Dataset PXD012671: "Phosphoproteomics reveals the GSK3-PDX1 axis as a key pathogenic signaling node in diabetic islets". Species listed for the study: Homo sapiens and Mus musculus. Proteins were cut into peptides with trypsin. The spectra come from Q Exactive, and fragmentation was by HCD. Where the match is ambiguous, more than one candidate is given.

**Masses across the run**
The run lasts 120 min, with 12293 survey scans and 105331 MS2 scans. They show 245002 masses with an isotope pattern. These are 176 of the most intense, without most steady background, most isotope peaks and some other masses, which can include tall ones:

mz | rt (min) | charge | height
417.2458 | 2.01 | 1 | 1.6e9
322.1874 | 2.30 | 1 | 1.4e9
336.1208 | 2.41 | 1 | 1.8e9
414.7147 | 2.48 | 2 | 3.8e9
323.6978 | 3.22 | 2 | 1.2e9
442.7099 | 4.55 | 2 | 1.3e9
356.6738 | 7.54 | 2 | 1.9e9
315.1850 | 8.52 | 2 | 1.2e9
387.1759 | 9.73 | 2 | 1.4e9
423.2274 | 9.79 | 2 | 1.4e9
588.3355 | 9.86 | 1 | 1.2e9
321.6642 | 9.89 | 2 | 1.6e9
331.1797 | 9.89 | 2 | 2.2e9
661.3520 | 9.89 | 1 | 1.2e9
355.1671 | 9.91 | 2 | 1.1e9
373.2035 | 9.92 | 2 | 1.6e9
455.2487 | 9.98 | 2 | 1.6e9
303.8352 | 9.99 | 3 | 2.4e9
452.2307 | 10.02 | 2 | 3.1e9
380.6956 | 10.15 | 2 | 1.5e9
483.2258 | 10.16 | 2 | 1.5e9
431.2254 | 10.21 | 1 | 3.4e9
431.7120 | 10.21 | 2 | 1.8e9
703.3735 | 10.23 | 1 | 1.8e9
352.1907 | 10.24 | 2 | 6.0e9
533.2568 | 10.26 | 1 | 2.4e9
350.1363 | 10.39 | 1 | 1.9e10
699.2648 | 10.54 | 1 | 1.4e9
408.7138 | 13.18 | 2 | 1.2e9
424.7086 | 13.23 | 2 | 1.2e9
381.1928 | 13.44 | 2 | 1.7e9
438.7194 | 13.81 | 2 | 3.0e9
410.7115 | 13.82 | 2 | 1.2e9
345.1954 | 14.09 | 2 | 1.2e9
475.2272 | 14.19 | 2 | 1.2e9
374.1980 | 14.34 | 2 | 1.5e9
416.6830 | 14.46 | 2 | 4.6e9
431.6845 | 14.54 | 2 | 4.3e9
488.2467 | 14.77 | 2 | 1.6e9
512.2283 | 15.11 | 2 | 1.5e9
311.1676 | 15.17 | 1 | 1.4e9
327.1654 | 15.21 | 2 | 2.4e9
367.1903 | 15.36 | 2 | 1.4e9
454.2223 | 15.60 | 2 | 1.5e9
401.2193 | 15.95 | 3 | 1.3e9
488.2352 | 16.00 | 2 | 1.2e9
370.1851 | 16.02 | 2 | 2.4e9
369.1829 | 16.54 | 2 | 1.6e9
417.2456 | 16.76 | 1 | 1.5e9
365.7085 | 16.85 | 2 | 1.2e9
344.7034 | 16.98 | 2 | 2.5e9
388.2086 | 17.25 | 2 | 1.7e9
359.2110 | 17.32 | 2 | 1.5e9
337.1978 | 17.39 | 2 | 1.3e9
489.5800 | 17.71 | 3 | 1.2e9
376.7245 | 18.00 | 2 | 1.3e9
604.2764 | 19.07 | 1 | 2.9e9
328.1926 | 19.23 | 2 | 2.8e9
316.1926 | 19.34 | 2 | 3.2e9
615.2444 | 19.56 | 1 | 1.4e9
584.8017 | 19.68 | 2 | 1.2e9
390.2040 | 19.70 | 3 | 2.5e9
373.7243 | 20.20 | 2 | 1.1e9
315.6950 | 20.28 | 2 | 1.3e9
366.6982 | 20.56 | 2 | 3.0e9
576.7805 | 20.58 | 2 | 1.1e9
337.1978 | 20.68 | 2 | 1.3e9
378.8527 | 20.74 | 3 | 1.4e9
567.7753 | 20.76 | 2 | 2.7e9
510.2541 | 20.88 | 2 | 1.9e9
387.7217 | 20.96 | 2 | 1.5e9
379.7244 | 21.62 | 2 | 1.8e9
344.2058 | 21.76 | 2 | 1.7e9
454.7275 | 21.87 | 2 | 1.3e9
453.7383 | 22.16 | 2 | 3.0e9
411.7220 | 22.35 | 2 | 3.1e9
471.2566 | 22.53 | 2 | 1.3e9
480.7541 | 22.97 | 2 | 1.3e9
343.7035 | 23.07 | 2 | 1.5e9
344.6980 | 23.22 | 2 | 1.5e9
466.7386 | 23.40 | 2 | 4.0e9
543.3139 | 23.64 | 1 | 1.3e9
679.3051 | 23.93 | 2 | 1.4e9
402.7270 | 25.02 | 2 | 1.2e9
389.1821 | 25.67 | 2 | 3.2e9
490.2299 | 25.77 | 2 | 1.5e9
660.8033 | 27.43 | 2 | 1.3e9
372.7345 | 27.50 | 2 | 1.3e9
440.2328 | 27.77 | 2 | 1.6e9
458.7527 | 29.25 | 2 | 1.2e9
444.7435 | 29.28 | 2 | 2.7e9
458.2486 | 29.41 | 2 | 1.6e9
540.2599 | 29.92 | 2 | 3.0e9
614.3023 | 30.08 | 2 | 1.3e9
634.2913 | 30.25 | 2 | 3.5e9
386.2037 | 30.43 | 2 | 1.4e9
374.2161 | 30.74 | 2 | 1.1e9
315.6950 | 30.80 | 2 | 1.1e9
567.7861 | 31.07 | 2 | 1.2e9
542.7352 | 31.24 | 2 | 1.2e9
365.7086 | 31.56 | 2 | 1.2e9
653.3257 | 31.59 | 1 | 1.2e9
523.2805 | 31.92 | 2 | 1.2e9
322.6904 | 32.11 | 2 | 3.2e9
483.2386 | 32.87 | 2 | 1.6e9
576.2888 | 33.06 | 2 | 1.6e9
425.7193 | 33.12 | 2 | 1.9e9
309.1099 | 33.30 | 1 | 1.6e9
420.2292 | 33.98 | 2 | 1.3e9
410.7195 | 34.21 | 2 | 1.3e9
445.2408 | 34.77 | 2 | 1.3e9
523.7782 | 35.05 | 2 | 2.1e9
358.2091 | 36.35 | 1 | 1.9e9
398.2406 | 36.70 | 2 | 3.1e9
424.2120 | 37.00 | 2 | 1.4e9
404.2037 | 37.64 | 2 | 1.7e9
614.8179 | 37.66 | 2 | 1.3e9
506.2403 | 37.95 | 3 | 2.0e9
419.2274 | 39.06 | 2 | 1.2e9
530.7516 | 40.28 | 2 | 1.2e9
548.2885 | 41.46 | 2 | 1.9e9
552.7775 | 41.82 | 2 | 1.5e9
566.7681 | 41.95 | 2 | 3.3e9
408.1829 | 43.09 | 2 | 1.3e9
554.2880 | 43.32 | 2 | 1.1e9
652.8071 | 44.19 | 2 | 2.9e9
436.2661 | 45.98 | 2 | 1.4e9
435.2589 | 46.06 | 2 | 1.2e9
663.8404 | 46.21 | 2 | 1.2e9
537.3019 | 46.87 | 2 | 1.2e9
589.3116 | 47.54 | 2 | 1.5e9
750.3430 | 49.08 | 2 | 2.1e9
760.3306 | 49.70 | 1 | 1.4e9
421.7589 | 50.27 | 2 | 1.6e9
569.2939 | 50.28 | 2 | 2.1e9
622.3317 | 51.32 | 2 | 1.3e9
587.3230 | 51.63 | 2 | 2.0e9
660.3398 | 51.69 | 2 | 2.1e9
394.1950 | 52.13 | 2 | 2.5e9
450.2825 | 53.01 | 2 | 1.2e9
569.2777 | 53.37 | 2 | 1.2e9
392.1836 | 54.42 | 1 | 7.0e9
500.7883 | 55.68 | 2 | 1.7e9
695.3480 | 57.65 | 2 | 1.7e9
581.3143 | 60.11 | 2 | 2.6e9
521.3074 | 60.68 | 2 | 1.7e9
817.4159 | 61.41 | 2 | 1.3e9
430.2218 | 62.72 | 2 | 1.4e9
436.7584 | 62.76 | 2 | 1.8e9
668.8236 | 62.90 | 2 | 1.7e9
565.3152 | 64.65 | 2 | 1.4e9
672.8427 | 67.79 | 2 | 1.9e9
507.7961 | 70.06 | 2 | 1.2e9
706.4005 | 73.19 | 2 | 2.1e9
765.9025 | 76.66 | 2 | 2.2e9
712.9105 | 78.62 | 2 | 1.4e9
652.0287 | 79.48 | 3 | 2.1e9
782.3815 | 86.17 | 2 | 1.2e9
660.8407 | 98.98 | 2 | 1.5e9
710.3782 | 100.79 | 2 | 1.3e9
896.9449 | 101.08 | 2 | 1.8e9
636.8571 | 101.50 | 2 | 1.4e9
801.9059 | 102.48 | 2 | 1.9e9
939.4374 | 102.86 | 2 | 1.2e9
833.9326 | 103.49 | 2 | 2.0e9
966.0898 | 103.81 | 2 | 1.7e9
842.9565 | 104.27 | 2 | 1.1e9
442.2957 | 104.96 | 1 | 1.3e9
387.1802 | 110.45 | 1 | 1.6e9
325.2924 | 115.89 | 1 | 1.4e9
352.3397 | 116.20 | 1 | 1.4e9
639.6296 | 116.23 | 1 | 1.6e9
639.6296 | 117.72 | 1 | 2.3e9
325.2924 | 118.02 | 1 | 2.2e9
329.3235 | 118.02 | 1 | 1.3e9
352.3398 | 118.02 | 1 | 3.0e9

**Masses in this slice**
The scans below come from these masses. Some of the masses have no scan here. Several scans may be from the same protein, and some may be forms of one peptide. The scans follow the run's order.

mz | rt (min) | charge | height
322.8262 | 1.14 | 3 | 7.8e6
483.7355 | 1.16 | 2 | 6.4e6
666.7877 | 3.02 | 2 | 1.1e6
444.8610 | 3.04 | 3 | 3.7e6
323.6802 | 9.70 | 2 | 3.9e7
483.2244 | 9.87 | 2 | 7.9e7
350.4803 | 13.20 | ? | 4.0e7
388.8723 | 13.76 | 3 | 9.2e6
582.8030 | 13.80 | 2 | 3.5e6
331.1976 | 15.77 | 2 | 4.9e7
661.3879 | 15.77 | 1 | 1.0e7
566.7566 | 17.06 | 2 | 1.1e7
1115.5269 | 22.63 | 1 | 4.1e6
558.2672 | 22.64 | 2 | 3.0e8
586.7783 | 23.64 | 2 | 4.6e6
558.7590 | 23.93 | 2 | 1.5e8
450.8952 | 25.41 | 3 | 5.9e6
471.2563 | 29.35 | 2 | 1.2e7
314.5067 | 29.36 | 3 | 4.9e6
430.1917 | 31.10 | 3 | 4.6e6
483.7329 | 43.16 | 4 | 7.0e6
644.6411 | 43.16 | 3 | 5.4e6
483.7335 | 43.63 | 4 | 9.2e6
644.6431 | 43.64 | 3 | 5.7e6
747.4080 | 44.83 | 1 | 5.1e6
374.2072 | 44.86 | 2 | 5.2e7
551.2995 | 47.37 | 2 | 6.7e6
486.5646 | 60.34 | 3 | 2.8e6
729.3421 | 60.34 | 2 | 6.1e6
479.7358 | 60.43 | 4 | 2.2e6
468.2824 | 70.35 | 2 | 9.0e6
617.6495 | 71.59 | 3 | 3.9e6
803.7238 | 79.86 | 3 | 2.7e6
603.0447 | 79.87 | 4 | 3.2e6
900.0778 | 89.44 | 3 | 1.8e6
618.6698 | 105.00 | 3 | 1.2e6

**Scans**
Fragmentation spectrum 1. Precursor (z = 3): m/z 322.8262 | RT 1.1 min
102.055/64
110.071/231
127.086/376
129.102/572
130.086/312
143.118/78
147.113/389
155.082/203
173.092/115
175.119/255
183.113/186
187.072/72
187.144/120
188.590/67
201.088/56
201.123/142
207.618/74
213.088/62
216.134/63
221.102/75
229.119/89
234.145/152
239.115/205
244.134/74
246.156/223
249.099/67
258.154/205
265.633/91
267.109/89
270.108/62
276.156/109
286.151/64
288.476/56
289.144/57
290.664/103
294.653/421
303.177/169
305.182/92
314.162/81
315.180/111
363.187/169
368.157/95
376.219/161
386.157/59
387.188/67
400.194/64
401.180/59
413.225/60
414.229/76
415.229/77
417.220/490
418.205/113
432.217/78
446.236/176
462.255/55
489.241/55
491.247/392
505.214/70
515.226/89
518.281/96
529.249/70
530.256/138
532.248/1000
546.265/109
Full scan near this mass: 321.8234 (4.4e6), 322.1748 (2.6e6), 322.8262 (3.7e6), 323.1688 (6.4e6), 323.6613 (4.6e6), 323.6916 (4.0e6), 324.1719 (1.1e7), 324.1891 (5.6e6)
Peak assignments: y1 at 147.113, y2 at 276.156, y3 at 363.187, y4 at 462.255, y7+++ at 289.144, b2 at 239.115, b3 at 368.157, b4 at 505.214, y1-H2O at 129.102, y1-NH3 at 130.086, y3-H2O++ at 173.092, b2-H2O at 221.102, E immonium at 102.055, H immonium at 110.071
Peptide candidates:
#1 THEHVSEK	secure

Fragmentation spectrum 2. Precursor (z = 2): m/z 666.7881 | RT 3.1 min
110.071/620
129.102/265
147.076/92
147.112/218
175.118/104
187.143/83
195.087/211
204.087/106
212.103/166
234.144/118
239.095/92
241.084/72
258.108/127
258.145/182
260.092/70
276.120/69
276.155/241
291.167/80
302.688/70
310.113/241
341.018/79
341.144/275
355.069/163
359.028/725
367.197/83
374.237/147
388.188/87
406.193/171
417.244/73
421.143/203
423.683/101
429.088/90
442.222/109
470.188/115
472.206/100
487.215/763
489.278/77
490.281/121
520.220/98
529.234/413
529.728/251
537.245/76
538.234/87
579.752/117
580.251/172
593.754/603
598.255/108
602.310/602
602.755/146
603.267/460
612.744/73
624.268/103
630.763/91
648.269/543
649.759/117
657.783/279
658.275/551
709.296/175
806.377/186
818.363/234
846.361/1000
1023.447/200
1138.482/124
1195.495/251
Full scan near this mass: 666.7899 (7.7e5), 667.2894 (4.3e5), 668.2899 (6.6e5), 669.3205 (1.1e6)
Peak assignments: y1 at 147.076, y2 at 276.120, y4 at 487.215, y5 at 624.268, y8 at 1023.447, y9 at 1138.482, y10 at 1195.495, y10++ at 598.255, b2 at 195.087, b3 at 310.113, b5 at 580.251, b6 at 709.296, b7 at 846.361, b7++ at 423.683, b8++ at 472.206, b9++ at 529.234, b10++ at 593.754, y2-H2O at 258.108, y4-NH3 at 470.188, b9-H2O++ at 520.220, a7 at 818.363, p-H2O++ at 657.783, p-NH3++ at 658.275, int(PN) at 212.103, int(PNE) at 341.144, H immonium at 110.071
Peptide candidates:
#1 HGDNREHPNEQ	secure

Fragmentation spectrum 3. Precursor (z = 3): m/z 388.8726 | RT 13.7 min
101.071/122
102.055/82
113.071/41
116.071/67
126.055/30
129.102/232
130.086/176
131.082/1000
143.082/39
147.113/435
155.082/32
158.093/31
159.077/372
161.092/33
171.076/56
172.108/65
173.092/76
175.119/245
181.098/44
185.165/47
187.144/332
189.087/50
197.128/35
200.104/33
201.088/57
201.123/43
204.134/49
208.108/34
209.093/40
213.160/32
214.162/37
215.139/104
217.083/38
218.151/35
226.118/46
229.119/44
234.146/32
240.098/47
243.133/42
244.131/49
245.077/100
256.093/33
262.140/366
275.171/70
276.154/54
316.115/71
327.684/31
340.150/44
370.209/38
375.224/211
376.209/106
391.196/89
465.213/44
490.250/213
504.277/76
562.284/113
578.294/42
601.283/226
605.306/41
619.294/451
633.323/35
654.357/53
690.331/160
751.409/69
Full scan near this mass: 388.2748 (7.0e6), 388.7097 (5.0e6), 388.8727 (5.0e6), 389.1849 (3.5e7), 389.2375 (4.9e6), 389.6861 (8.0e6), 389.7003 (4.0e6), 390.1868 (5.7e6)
Peak assignments: y1 at 147.113, y6 at 654.357, y6++ at 327.684, y7 at 751.409, y7++ at 376.209, b2 at 189.087, y1-H2O at 129.102, y1-NH3 at 130.086, b2-H2O at 171.076, a2 at 161.092, Q immonium at 101.071
Peptide candidates:
#1 STQPPPHSSVK	probable

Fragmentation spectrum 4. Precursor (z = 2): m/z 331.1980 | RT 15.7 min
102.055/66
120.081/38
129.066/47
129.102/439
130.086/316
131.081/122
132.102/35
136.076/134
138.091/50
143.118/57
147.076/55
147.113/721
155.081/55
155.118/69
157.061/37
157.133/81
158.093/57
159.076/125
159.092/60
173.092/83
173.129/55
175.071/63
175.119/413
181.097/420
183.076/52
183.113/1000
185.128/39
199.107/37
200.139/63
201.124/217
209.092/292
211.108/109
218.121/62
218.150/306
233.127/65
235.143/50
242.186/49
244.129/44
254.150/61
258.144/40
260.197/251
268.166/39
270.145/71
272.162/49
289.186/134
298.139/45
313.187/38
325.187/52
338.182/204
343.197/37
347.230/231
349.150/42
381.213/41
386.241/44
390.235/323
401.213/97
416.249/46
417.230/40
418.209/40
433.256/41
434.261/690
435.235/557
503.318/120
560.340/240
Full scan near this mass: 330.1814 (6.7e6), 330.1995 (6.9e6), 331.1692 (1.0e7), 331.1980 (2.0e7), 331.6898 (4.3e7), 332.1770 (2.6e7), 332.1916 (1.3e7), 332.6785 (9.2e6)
Peak assignments: y1 at 147.113, y2 at 218.150, y3 at 289.186, y4 at 390.235, y5 at 503.318, y6 at 560.340, b2 at 159.076, b3 at 272.162, y1-H2O at 129.102, y1-NH3 at 130.086, y2-H2O at 200.139, y2-NH3 at 201.124, b3-H2O at 254.150, a2 at 131.081, int(TAA) at 244.129, int(GITA) at 343.197
Peptide candidates:
#1 TGITAAK	secure

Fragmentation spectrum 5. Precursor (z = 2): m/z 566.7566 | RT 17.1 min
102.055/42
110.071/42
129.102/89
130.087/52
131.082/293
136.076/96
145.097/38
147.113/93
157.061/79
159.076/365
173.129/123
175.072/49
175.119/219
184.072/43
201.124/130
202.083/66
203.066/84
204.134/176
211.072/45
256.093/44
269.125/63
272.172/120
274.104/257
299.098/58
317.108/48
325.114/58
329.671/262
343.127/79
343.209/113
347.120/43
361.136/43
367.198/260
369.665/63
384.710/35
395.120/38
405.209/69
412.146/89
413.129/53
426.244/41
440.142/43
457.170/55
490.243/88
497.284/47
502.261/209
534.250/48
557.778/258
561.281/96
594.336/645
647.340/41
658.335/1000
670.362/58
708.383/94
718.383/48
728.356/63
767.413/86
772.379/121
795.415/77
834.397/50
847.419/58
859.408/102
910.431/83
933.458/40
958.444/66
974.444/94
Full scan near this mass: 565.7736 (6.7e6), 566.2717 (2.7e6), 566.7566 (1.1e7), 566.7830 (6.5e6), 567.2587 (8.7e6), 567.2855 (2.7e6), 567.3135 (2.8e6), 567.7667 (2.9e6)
Peak assignments: y1 at 175.119, y2 at 272.172, y3 at 343.209, y4 at 490.243, y5 at 561.281, y6 at 658.335, y6++ at 329.671, y7 at 772.379, y8 at 859.408, y9 at 974.444, b2 at 159.076, b3 at 274.104, b4 at 361.136, y4-CH4SO at 426.244, y5-CH4SO at 497.284, y6-CH4SO at 594.336, y7-CH4SO at 708.383, y8-CH4SO at 795.415, b3-H2O at 256.093, b4-H2O at 343.127, b5-H2O at 457.170, a2 at 131.082, int(N(deam)S-CO) at 175.072, int(SN-H2O) at 184.072, int(SN) at 202.083, int(N(deam)S) at 203.066, int(N(deam)SN-H2O) at 299.098, int(N(deam)SN) at 317.108
Peptide candidates:
#1 SAN(deam)SNPAM(ox)APR	secure

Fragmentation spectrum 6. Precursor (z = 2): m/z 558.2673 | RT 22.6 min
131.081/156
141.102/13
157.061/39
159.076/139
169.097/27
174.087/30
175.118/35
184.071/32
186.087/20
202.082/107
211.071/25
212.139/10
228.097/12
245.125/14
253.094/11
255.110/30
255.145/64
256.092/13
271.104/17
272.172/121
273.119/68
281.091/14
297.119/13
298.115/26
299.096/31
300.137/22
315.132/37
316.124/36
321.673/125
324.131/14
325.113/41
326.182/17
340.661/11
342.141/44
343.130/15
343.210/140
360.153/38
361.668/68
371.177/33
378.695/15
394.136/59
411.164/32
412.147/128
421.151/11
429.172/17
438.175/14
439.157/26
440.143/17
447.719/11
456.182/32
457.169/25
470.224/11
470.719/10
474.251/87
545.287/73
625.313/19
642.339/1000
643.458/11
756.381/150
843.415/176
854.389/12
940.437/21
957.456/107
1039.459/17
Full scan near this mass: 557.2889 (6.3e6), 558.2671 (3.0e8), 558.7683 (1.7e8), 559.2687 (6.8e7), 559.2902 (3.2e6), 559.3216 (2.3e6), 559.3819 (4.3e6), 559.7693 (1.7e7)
Compared with scan 5, the neutral mass is about 16.98 Da lighter. Shared peaks include that scan's b2, y1, y2 and y3. Moved by the same mass: that scan's y9 to 957.456.
Peak assignments: y1 at 175.118, y2 at 272.172, y3 at 343.210, y4 at 474.251, y5 at 545.287, y6 at 642.339, y6++ at 321.673, y7 at 756.381, y7++ at 378.695, y8 at 843.415, y9 at 957.456, b2 at 159.076, b3 at 273.119, b4 at 360.153, y2-NH3 at 255.145, y3-NH3 at 326.182, y6-NH3 at 625.313, y9-NH3 at 940.437, y9-H2O++ at 470.224, y9-NH3++ at 470.719, b3-H2O at 255.110, b3-NH3 at 256.092, b4-H2O at 342.141, b5-H2O at 456.182, b5-NH3 at 457.169, a2 at 131.081, a3 at 245.125, int(PA-CO) at 141.102, int(PA) at 169.097, int(NS-CO) at 174.087, int(NS-H2O) at 184.071, int(AN) at 186.087, int(NS) at 202.082, int(NSN-H2O) at 298.115, int(PAM) at 300.137, int(NSN) at 316.124, int(PAMA) at 371.177
Peptide candidates:
#1 SANSNPAMAPR	secure

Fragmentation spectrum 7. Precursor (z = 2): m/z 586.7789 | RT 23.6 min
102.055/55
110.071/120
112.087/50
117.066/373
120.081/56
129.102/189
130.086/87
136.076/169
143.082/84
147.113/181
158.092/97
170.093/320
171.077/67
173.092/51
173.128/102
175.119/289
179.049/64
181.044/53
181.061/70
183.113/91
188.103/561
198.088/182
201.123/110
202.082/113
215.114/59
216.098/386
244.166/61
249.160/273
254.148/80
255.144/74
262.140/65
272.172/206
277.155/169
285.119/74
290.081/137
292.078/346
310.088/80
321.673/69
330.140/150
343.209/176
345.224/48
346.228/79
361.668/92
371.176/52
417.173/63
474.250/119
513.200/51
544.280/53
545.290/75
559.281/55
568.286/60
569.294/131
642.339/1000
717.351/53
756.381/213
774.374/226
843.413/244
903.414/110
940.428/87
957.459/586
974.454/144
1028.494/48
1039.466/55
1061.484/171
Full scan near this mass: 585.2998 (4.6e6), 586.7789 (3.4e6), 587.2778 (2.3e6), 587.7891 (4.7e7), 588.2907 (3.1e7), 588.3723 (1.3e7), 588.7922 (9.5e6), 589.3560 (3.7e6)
Relative to scan 6, the neutral mass is about 57.02 Da heavier. The peaks in common include scan 6's y3, y4, y5, y6, y6++, y7, y8 and y9. Moved by the same mass: scan 6's b2 to 216.098, b3 to 330.140, b4 to 417.173.
Peak assignments: y1 at 175.119, y2 at 272.172, y3 at 343.209, y4 at 474.250, y5 at 545.290, y6 at 642.339, y6++ at 321.673, y7 at 756.381, y8 at 843.413, y9 at 957.459, y10 at 1028.494, b2 at 216.098, b3 at 330.140, b4 at 417.173, y1-NH3 at 158.092, y2-NH3 at 255.144, y9-NH3 at 940.428, b2-H2O at 198.088, b5-H2O at 513.200, a1 at 117.066, a2 at 188.103, int(NS) at 202.082, int(PAMA) at 371.176, R-NH3 immonium at 112.087
Peptide candidates:
#1 (cam)-SANSNPAMAPR	probable

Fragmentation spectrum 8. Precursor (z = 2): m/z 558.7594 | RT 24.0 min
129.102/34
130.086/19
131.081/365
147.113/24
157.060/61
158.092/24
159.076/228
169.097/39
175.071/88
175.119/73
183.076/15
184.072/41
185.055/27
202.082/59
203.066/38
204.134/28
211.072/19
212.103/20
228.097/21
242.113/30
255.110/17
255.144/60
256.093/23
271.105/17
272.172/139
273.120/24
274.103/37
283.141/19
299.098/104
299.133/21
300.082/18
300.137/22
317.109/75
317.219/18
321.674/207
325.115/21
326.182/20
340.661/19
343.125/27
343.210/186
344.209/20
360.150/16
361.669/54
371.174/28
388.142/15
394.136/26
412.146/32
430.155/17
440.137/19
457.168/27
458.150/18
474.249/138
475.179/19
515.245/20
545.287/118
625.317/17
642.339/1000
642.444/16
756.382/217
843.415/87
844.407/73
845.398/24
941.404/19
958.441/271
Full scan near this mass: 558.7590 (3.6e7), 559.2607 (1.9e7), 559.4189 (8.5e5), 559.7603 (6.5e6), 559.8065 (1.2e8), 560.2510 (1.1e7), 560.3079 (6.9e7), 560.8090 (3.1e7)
Compared with scan 6, this peptide measures about 0.98 Da heavier. Shared peaks include that scan's y2, y3, y4, y5, y6, y6++, y7 and y8. Moved by the same mass: that scan's b3 to 274.103, y9 to 958.441.
Peak assignments: y1 at 175.119, y2 at 272.172, y3 at 343.210, y4 at 474.249, y5 at 545.287, y6 at 642.339, y6++ at 321.674, y7 at 756.382, y8 at 843.415, y9 at 958.441, y10++ at 515.245, b2 at 159.076, b3 at 274.103, b5 at 475.179, y1-NH3 at 158.092, y2-NH3 at 255.144, y3-NH3 at 326.182, y6-NH3 at 625.317, b3-H2O at 256.093, b4-H2O at 343.125, b5-H2O at 457.168, b5-NH3 at 458.150, a2 at 131.081, int(PA) at 169.097, int(N(deam)S-CO) at 175.071, int(SN-H2O) at 184.072, int(N(deam)S-H2O) at 185.055, int(SN) at 202.082, int(N(deam)S) at 203.066, int(NP) at 212.103, int(NPA) at 283.141, int(N(deam)SN-H2O) at 299.098, int(SNP) at 299.133, int(PAM) at 300.137, int(N(deam)SN) at 317.109, int(PAMA) at 371.174
Peptide candidates:
#1 SAN(deam)SNPAMAPR	probable

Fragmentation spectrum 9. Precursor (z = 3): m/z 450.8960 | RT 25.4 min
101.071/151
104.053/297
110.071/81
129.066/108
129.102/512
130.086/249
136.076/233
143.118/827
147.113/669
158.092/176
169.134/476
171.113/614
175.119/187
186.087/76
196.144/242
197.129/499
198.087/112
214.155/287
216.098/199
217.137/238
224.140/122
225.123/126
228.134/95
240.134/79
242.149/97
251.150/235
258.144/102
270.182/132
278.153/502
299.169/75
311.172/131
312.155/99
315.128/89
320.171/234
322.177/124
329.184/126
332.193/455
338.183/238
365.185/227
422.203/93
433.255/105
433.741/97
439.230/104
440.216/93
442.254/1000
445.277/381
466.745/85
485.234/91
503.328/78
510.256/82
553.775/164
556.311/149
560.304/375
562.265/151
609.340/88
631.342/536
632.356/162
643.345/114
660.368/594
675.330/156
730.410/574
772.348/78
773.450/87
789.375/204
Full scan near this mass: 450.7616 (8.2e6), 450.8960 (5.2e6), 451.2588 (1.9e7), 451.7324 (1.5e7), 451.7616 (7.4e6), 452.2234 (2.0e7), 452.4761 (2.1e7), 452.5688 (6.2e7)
Peak assignments: y1 at 147.113, y4 at 503.328, y8++ at 466.745, y9++ at 510.256, y10++ at 553.775, y1-H2O at 129.102, y1-NH3 at 130.086, a2 at 217.137, M immonium at 104.053
Peptide candidates:
#1 LMSSGNEESLRK	probable
Likely interfering peptide: QLSQLGQK (2+), giving b2 at 242.149, b3 at 329.184, y3 at 332.193, y4 at 445.277, y6 at 660.368, y7 at 773.450

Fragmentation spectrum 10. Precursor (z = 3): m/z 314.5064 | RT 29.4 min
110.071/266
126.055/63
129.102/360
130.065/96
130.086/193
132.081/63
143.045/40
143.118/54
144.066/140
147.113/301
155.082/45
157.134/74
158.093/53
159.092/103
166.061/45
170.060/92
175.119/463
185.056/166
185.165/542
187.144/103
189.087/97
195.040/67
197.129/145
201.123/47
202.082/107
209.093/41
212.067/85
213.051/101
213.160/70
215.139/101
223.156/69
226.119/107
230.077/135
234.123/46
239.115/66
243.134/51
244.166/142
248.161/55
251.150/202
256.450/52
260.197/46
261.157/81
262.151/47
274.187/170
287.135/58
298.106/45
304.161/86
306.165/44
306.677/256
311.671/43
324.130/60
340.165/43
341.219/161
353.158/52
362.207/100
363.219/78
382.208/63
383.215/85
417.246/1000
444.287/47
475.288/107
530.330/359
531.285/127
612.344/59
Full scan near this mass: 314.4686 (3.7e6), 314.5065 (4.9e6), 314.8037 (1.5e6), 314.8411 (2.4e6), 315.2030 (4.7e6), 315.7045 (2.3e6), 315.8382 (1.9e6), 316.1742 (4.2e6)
Peak assignments: y1 at 147.113, y2 at 261.157, y3 at 362.207, y4 at 475.288, y5 at 612.344, y5++ at 306.677, y6++ at 363.219, y1-H2O at 129.102, y1-NH3 at 130.086, a2 at 189.087, H immonium at 110.071
Peptide candidates:
#1 DTLHLTNK	secure

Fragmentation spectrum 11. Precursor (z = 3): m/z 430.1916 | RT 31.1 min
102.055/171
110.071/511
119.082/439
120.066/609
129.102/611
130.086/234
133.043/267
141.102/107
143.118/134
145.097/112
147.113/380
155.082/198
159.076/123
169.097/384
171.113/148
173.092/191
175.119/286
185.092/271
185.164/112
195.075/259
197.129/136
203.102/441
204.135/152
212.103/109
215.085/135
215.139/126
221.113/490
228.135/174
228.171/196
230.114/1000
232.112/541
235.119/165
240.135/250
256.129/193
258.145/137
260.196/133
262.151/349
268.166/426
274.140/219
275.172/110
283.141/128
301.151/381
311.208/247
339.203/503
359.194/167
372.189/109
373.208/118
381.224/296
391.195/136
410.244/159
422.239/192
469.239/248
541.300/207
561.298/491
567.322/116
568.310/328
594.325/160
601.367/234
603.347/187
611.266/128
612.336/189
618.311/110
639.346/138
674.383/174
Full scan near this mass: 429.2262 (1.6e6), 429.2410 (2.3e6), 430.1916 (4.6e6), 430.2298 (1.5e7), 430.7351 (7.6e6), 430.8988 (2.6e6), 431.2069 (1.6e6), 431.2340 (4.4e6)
Peak assignments: y1 at 175.119, y2 at 262.151, y3 at 391.195, y5 at 561.298, y6 at 674.383, a1 at 133.043, E immonium at 102.055, H immonium at 110.071
Peptide candidates:
#1 C(cam)DSDHLGLESR	probable

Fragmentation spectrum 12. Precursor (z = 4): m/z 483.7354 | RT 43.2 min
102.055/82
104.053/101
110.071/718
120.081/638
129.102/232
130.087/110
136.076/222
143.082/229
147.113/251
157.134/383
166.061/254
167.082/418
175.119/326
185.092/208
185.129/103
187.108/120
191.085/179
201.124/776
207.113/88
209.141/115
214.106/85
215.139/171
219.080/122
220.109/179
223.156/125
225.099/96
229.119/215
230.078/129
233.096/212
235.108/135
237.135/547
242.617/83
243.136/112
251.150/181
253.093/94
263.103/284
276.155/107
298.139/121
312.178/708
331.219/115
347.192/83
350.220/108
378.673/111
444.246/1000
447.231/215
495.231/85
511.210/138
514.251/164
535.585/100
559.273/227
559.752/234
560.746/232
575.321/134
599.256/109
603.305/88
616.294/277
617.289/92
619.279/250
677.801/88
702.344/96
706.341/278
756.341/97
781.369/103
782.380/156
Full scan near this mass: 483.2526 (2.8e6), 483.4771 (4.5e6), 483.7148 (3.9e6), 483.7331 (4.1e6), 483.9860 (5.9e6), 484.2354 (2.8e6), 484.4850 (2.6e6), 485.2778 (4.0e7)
Peak assignments: y1 at 175.119, y4 at 447.231, y6 at 619.279, y7 at 756.341, y7++ at 378.673, y12++ at 677.801, y14+++ at 535.585, b2 at 229.119, a2 at 201.124, int(GDG) at 230.078, int(LVH) at 350.220, M immonium at 104.053, H immonium at 110.071
Peptide candidates:
#1 DLVHLSHNM(ox)LHGDGTNR	probable

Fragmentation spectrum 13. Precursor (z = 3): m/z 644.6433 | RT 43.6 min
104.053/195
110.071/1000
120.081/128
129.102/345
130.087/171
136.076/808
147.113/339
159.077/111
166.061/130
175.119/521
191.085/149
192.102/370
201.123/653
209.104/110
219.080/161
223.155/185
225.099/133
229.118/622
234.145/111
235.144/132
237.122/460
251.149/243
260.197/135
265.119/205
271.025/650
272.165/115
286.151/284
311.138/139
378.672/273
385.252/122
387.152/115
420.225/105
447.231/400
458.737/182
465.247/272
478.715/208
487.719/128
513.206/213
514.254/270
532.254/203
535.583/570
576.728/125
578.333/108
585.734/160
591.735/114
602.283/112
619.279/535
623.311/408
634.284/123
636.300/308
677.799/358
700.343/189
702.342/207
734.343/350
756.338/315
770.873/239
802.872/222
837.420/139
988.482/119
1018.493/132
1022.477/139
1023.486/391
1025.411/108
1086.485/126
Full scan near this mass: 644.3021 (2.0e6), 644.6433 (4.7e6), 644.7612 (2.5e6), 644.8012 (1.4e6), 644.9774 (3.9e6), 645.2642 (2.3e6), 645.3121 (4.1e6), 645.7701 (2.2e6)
Same neutral mass as scan 12, at another charge and at about the same time. Shared peaks include that scan's b2, y1, y4, y6, y7, y7++, y12++ and y14+++.
Peak assignments: y1 at 175.119, y4 at 447.231, y6 at 619.279, y7 at 756.338, y7++ at 378.672, y11++ at 634.284, y12++ at 677.799, y13++ at 734.343, y14++ at 802.872, y14+++ at 535.583, b2 at 229.118, b4 at 465.247, b5 at 578.333, b8++ at 458.737, b9++ at 532.254, y11-CH4SO++ at 602.283, y13-CH4SO++ at 702.342, y14-CH4SO++ at 770.873, a2 at 201.123, p-CH4SO+++ at 623.311, M immonium at 104.053, H immonium at 110.071
Peptide candidates:
#1 DLVHLSHNM(ox)LHGDGTNR	secure

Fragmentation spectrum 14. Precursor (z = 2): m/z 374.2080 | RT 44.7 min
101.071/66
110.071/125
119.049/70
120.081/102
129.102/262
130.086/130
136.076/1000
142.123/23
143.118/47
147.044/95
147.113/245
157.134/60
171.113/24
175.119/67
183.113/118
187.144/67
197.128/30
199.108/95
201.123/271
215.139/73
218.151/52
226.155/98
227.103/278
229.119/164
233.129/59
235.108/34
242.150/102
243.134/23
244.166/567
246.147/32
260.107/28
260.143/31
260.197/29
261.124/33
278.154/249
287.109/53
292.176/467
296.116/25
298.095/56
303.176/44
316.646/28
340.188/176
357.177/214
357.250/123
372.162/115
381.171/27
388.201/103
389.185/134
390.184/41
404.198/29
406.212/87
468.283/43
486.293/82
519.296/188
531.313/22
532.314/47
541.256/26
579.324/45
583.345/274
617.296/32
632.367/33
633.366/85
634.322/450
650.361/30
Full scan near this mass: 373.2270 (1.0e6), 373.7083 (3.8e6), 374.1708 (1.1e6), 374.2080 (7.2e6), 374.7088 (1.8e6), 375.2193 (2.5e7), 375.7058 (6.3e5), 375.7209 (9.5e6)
Peak assignments: y1 at 147.113, y2 at 260.197, y6 at 634.322, b2 at 171.113, b4 at 357.177, y1-H2O at 129.102, y1-NH3 at 130.086, y6-NH3 at 617.296, a2 at 143.118
Peptide candidates:
#1 LGDAMLK	probable

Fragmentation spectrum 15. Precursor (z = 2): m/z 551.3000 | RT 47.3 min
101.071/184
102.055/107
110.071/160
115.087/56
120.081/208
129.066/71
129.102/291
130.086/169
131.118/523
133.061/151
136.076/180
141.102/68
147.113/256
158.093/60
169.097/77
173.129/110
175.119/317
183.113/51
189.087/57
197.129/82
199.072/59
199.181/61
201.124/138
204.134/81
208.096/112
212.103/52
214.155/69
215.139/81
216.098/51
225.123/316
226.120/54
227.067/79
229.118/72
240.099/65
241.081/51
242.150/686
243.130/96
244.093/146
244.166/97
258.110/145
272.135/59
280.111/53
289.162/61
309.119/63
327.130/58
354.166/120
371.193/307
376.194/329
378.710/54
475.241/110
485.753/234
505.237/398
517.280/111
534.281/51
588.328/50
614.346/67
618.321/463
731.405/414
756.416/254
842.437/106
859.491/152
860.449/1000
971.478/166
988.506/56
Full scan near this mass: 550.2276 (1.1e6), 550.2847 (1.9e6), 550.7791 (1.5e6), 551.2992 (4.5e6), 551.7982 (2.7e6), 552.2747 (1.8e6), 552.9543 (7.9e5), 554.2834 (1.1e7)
Peak assignments: y1 at 175.119, y2 at 289.162, y3 at 376.194, y4 at 505.237, y5 at 618.321, y6 at 731.405, y7 at 860.449, y8 at 988.506, b2 at 242.150, b3 at 371.193, y1-NH3 at 158.093, y2-NH3 at 272.135, y7-H2O at 842.437, y8-NH3 at 971.478, y8-H2O++ at 485.753, b2-NH3 at 225.123, b3-NH3 at 354.166, a2 at 214.155, int(QE-H2O) at 240.099, int(QE) at 258.110, Q immonium at 101.071, E immonium at 102.055
Peptide candidates:
#1 LQELLESNR	secure

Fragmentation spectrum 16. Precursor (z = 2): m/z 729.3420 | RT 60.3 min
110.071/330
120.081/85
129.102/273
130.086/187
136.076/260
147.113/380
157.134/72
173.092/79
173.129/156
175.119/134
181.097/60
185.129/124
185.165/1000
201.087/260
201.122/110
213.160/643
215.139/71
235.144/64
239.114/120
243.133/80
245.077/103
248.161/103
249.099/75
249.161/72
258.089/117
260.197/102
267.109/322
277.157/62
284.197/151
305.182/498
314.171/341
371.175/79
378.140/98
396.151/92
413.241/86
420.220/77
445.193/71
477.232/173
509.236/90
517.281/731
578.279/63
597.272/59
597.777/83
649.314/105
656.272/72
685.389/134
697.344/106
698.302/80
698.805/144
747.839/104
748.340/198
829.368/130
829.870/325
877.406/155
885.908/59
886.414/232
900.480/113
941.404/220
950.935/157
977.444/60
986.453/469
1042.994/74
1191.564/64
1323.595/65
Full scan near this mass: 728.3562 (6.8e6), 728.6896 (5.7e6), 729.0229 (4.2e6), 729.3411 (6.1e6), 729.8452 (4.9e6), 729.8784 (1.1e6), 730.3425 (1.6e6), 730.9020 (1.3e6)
Peak assignments: y1 at 147.113, y2 at 260.197, y4 at 517.281, b2 at 267.109, b3 at 396.151, b4 at 509.236, b5 at 656.272, b8 at 941.404, y1-H2O at 129.102, y1-NH3 at 130.086, b2-H2O at 249.099, b3-H2O at 378.140, b8-CH4SO at 877.406, a2 at 239.114, p-CH4SO++ at 697.344, int(PC(cam)L) at 371.175, H immonium at 110.071
Peptide candidates:
#1 HEELM(ox)LGDPC(cam)LK	secure
Likely interfering peptide: VLAELYVSDREGSDATGDGTK (3+), giving b2 at 213.160, y2 at 248.161, b3 at 284.197, y3 at 305.182, b4 at 413.241, y5 at 477.232, y6 at 578.279, y7 at 649.314

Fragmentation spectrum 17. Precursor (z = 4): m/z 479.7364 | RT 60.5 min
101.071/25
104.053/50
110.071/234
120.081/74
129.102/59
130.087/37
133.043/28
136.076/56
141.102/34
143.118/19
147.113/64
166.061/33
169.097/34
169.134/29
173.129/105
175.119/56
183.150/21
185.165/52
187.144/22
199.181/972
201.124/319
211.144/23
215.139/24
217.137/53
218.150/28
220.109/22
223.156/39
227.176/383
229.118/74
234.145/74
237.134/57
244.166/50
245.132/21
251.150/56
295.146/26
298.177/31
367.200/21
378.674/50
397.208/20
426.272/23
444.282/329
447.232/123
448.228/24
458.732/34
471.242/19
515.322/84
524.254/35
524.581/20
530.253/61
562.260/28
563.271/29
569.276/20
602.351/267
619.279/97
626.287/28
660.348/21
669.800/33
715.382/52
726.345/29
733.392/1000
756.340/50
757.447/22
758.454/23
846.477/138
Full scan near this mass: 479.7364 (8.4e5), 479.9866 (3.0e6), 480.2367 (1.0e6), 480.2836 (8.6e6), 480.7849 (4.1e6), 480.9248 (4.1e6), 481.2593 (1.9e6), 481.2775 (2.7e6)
Compared with scan 13, this peptide measures about 15.99 Da lighter. Recurring here: scan 13's b2, b8++, y1, y4, y6, y7 and y7++. Shifted by that mass, divided by the ion's charge: scan 13's b9++ to 524.254, y11++ to 626.287, y12++ to 669.800, y13++ to 726.345, y14+++ to 530.253.
Peak assignments: y1 at 175.119, y4 at 447.232, y5 at 562.260, y6 at 619.279, y7 at 756.340, y7++ at 378.674, y11++ at 626.287, y12++ at 669.800, y13++ at 726.345, y14+++ at 530.253, y15+++ at 563.271, b2 at 229.118, b8++ at 458.732, b9++ at 524.254, a2 at 201.124, M immonium at 104.053, H immonium at 110.071
Peptide candidates:
#1 DLVHLSHNMLHGDGTNR	secure

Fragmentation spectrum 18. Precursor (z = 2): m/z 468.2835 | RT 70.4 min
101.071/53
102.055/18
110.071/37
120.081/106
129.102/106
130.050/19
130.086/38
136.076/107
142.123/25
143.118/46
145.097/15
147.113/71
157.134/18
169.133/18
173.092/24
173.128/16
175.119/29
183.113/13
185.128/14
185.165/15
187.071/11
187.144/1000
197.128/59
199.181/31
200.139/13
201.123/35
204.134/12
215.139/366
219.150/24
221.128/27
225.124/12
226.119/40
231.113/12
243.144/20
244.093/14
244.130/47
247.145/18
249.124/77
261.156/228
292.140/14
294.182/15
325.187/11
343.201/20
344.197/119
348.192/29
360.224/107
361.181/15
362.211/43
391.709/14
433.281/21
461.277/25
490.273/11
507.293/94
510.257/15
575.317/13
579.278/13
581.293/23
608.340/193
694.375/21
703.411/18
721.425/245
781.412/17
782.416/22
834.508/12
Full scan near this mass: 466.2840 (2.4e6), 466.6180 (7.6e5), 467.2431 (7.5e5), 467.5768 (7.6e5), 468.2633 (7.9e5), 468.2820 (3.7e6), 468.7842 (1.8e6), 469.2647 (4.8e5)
Peak assignments: y1 at 147.113, y2 at 261.156, y3 at 360.224, y4 at 507.293, y5 at 608.340, y6 at 721.425, y7 at 834.508, b2 at 215.139, y1-H2O at 129.102, y1-NH3 at 130.086, y2-H2O at 243.144, y2-NH3 at 244.130, y3-NH3 at 343.201, y6-H2O at 703.411, b2-H2O at 197.128, a2 at 187.144, int(FV-CO) at 219.150, int(TF-CO) at 221.128, int(TF-H2O) at 231.113, int(FV) at 247.145, int(TF) at 249.124, int(TFV) at 348.192, int(ITFV) at 461.277, F immonium at 120.081
Peptide candidates:
#1 TLITFVNK	secure

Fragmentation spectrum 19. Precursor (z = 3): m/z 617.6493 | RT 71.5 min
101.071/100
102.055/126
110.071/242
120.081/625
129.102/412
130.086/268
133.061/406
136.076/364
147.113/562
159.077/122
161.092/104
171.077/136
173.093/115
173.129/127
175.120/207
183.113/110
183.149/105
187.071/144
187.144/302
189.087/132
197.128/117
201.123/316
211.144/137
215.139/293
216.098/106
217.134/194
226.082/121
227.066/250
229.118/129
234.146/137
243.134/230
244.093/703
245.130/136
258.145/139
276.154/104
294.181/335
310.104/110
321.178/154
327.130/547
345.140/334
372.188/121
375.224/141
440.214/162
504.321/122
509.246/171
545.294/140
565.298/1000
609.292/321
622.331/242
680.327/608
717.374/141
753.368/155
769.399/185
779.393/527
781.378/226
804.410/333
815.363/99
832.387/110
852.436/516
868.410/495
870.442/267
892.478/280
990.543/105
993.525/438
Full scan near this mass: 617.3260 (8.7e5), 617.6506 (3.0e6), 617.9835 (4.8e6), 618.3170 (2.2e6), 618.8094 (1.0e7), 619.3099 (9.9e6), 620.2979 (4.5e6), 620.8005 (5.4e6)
Peak assignments: y1 at 147.113, y2 at 276.154, y3 at 375.224, y5 at 609.292, y6 at 680.327, y7 at 781.378, y8 at 868.410, b5 at 509.246, b6 at 622.331, b7 at 769.399, b8 at 870.442, y1-H2O at 129.102, y1-NH3 at 130.086, y2-H2O at 258.145, y5-CH4SO at 545.294, y7-CH4SO at 717.374, y8-CH4SO at 804.410, b8-H2O at 852.436, b15-H2O++ at 779.393, E immonium at 102.055, H immonium at 110.071, F immonium at 120.081
Peptide candidates:
#1 VNTHGIFTISTASM(ox)VEK	secure

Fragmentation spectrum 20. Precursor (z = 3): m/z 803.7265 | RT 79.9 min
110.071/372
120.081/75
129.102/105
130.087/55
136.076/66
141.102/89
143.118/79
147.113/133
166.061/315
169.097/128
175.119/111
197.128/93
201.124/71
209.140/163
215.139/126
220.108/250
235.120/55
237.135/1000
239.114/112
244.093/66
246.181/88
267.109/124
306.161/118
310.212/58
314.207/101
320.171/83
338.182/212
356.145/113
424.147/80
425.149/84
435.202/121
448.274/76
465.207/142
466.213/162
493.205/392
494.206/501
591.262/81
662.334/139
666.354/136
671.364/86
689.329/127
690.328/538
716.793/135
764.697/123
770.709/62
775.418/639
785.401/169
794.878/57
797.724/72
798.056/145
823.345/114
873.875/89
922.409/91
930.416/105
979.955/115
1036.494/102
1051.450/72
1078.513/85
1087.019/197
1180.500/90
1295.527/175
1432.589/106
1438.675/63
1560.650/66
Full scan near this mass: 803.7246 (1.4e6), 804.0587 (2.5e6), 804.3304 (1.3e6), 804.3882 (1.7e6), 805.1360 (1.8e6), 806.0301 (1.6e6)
Peak assignments: y1 at 175.119, y2 at 306.161, y3 at 435.202, y6 at 823.345, y7 at 922.409, y8 at 1051.450, y9 at 1180.500, y10 at 1295.527, y11 at 1432.589, y11++ at 716.793, y12 at 1560.650, y14++ at 873.875, y15++ at 930.416, y16++ at 979.955, y17++ at 1036.494, y18++ at 1087.019, b2 at 237.135, b3 at 338.182, y4-NH3++ at 267.109, y18-NH3++ at 1078.513, b3-H2O at 320.171, b14-NH3++ at 785.401, a2 at 209.140, p-H2O+++ at 797.724, p-NH3+++ at 798.056, int(TI-H2O) at 197.128, int(IS) at 201.124, int(TI) at 215.139, int(HT) at 239.114, int(TIV) at 314.207, H immonium at 110.071
Peptide candidates:
#1 VHTIVISVQHDEEVC(cam)LDEMR	secure

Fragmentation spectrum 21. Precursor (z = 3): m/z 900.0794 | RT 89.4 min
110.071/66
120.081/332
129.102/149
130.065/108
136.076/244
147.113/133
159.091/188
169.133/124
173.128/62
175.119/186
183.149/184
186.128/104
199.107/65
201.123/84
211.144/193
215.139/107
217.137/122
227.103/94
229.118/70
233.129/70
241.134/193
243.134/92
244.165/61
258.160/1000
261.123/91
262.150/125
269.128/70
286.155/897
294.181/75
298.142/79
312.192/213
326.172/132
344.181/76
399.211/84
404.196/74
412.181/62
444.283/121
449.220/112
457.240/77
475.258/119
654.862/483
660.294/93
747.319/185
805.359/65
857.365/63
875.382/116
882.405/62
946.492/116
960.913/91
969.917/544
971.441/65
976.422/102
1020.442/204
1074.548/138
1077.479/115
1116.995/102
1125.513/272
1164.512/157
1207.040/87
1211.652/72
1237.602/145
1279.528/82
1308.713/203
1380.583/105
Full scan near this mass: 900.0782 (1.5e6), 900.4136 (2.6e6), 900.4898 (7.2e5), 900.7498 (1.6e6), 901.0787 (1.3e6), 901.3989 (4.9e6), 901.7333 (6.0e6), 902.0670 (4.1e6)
Peak assignments: y1 at 175.119, y2 at 262.150, y3 at 399.211, y5 at 660.294, y6 at 747.319, y7 at 875.382, y8 at 976.422, y9 at 1077.479, y10 at 1164.512, y11 at 1279.528, y12 at 1380.583, y17++ at 969.917, y18++ at 1020.442, y20++ at 1125.513, y21++ at 1207.040, b2 at 286.155, b3 at 449.220, y7-H2O at 857.365, y17-H2O++ at 960.913, y20-NH3++ at 1116.995, a2 at 258.160, int(PL-CO) at 183.149, int(TP) at 199.107, int(PL) at 211.144, int(LT) at 215.139, int(PE) at 227.103, int(YP-CO) at 233.129, int(YP) at 261.123, int(PLT-H2O) at 294.181, int(PEA) at 298.142, int(PLT) at 312.192, int(PEAN) at 412.181, int(YPLT) at 475.258, H immonium at 110.071, F immonium at 120.081, Y immonium at 136.076, W immonium at 159.091
Peptide candidates:
#1 WVYPLTPEANFTDSTTQSC(cam)THSR	secure

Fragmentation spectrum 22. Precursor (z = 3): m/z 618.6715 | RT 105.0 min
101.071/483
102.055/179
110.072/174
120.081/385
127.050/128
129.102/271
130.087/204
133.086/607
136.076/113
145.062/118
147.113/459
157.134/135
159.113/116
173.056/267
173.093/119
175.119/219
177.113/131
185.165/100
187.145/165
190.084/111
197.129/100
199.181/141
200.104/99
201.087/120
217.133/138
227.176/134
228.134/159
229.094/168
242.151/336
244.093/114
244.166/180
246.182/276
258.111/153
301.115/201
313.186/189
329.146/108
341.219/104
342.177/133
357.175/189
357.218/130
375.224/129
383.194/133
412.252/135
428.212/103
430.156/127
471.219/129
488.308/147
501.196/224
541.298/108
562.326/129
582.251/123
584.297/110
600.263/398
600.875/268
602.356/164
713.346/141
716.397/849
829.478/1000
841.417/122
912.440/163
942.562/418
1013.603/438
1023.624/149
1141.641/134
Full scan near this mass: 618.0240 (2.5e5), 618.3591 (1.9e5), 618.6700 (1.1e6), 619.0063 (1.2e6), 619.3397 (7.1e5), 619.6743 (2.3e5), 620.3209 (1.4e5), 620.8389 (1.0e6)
Peak assignments: y1 at 147.113, y2 at 246.182, y3 at 375.224, y4 at 488.308, y5 at 602.356, y6 at 716.397, y7 at 829.478, y8 at 942.562, y9 at 1013.603, b2 at 173.056, b3 at 301.115, b4 at 430.156, b5 at 501.196, b6 at 600.263, b7 at 713.346, b9 at 912.440, y1-H2O at 129.102, y1-NH3 at 130.087, y3-H2O at 357.218, y10-H2O++ at 562.326, b6-H2O at 582.251, a2 at 145.062, int(EA-CO) at 173.093, int(IL-CO) at 199.181, int(QA) at 200.104, int(EA) at 201.087, int(IL) at 227.176, int(LN) at 228.134, int(NN) at 229.094, int(LQ) at 242.151, int(DQ) at 244.093, int(QE) at 258.111, int(LQA) at 313.186, int(QEA) at 329.146, int(VLQ) at 341.219, int(LNN) at 342.177, int(NLE) at 357.175, int(QEAV) at 428.212, int(NNLE) at 471.219, Q immonium at 101.071, E immonium at 102.055
Peptide candidates:
#1 GDQEAVLQAILNNLEVK	secure

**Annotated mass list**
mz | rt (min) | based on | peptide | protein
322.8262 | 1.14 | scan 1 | THEHVSEK | CAST
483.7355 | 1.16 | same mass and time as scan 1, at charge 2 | THEHVSEK | CAST
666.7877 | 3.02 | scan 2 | HGDNREHPNEQ | CTBP2
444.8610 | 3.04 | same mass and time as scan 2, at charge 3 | HGDNREHPNEQ | CTBP2
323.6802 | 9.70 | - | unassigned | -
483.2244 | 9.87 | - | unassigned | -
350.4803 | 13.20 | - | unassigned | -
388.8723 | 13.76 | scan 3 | STQPPPHSSVK | AGFG2
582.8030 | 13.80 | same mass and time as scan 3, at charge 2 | STQPPPHSSVK | AGFG2
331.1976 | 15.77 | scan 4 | TGITAAK | CPT2
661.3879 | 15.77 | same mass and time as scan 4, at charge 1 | TGITAAK | CPT2
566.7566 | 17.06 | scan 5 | SAN(deam)SNPAM(ox)APR | SST
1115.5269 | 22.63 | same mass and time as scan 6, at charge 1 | SANSNPAMAPR | SST
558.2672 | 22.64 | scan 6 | SANSNPAMAPR | SST
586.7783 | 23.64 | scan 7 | (cam)-SANSNPAMAPR | SST
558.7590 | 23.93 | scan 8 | SAN(deam)SNPAMAPR | SST
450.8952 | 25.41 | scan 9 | LMSSGNEESLRK | CPT2
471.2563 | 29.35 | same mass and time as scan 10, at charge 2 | DTLHLTNK | GCNT3
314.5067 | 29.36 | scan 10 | DTLHLTNK | GCNT3
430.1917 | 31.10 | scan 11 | C(cam)DSDHLGLESR | GCNT3
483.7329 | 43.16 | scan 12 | DLVHLSHNM(ox)LHGDGTNR | CPT2
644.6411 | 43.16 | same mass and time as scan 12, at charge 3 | DLVHLSHNM(ox)LHGDGTNR | CPT2
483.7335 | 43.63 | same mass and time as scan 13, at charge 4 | DLVHLSHNM(ox)LHGDGTNR | CPT2
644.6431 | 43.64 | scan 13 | DLVHLSHNM(ox)LHGDGTNR | CPT2
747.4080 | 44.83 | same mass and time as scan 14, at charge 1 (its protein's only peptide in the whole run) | LGDAMLK | Fbxo40 (rests on one peptide)
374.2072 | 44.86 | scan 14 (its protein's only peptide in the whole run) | LGDAMLK | Fbxo40 (rests on one peptide)
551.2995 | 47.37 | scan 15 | LQELLESNR | BBLN
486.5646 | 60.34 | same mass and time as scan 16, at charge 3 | HEELM(ox)LGDPC(cam)LK | EPRS1
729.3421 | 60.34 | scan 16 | HEELM(ox)LGDPC(cam)LK | EPRS1
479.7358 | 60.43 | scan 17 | DLVHLSHNMLHGDGTNR | CPT2
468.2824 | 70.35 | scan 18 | TLITFVNK | PARVA
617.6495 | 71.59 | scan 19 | VNTHGIFTISTASM(ox)VEK | HSPH1
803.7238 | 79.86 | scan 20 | VHTIVISVQHDEEVC(cam)LDEMR | MAT2A
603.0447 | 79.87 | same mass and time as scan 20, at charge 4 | VHTIVISVQHDEEVC(cam)LDEMR | MAT2A
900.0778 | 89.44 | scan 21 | WVYPLTPEANFTDSTTQSC(cam)THSR | EIF2B5
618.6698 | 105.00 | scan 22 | GDQEAVLQAILNNLEVK | GCNT3

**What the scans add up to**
- Scans 4, 9, 12, 13 and 17: 3 peptides of Carnitine O-palmitoyltransferase 2, mitochondrial (CPT2, P23786). These scans cover residues 306-317, 334-350 and 425-431 of its 658 residues.
- Scans 10, 11 and 22: 3 peptides of Beta-1,3-galactosyl-O-glycosyl-glycoprotein beta-1,6-N-acetylglucosaminyltransferase 3 (GCNT3, O95395). These scans cover residues 35-45, 76-92 and 274-281 of its 438 residues.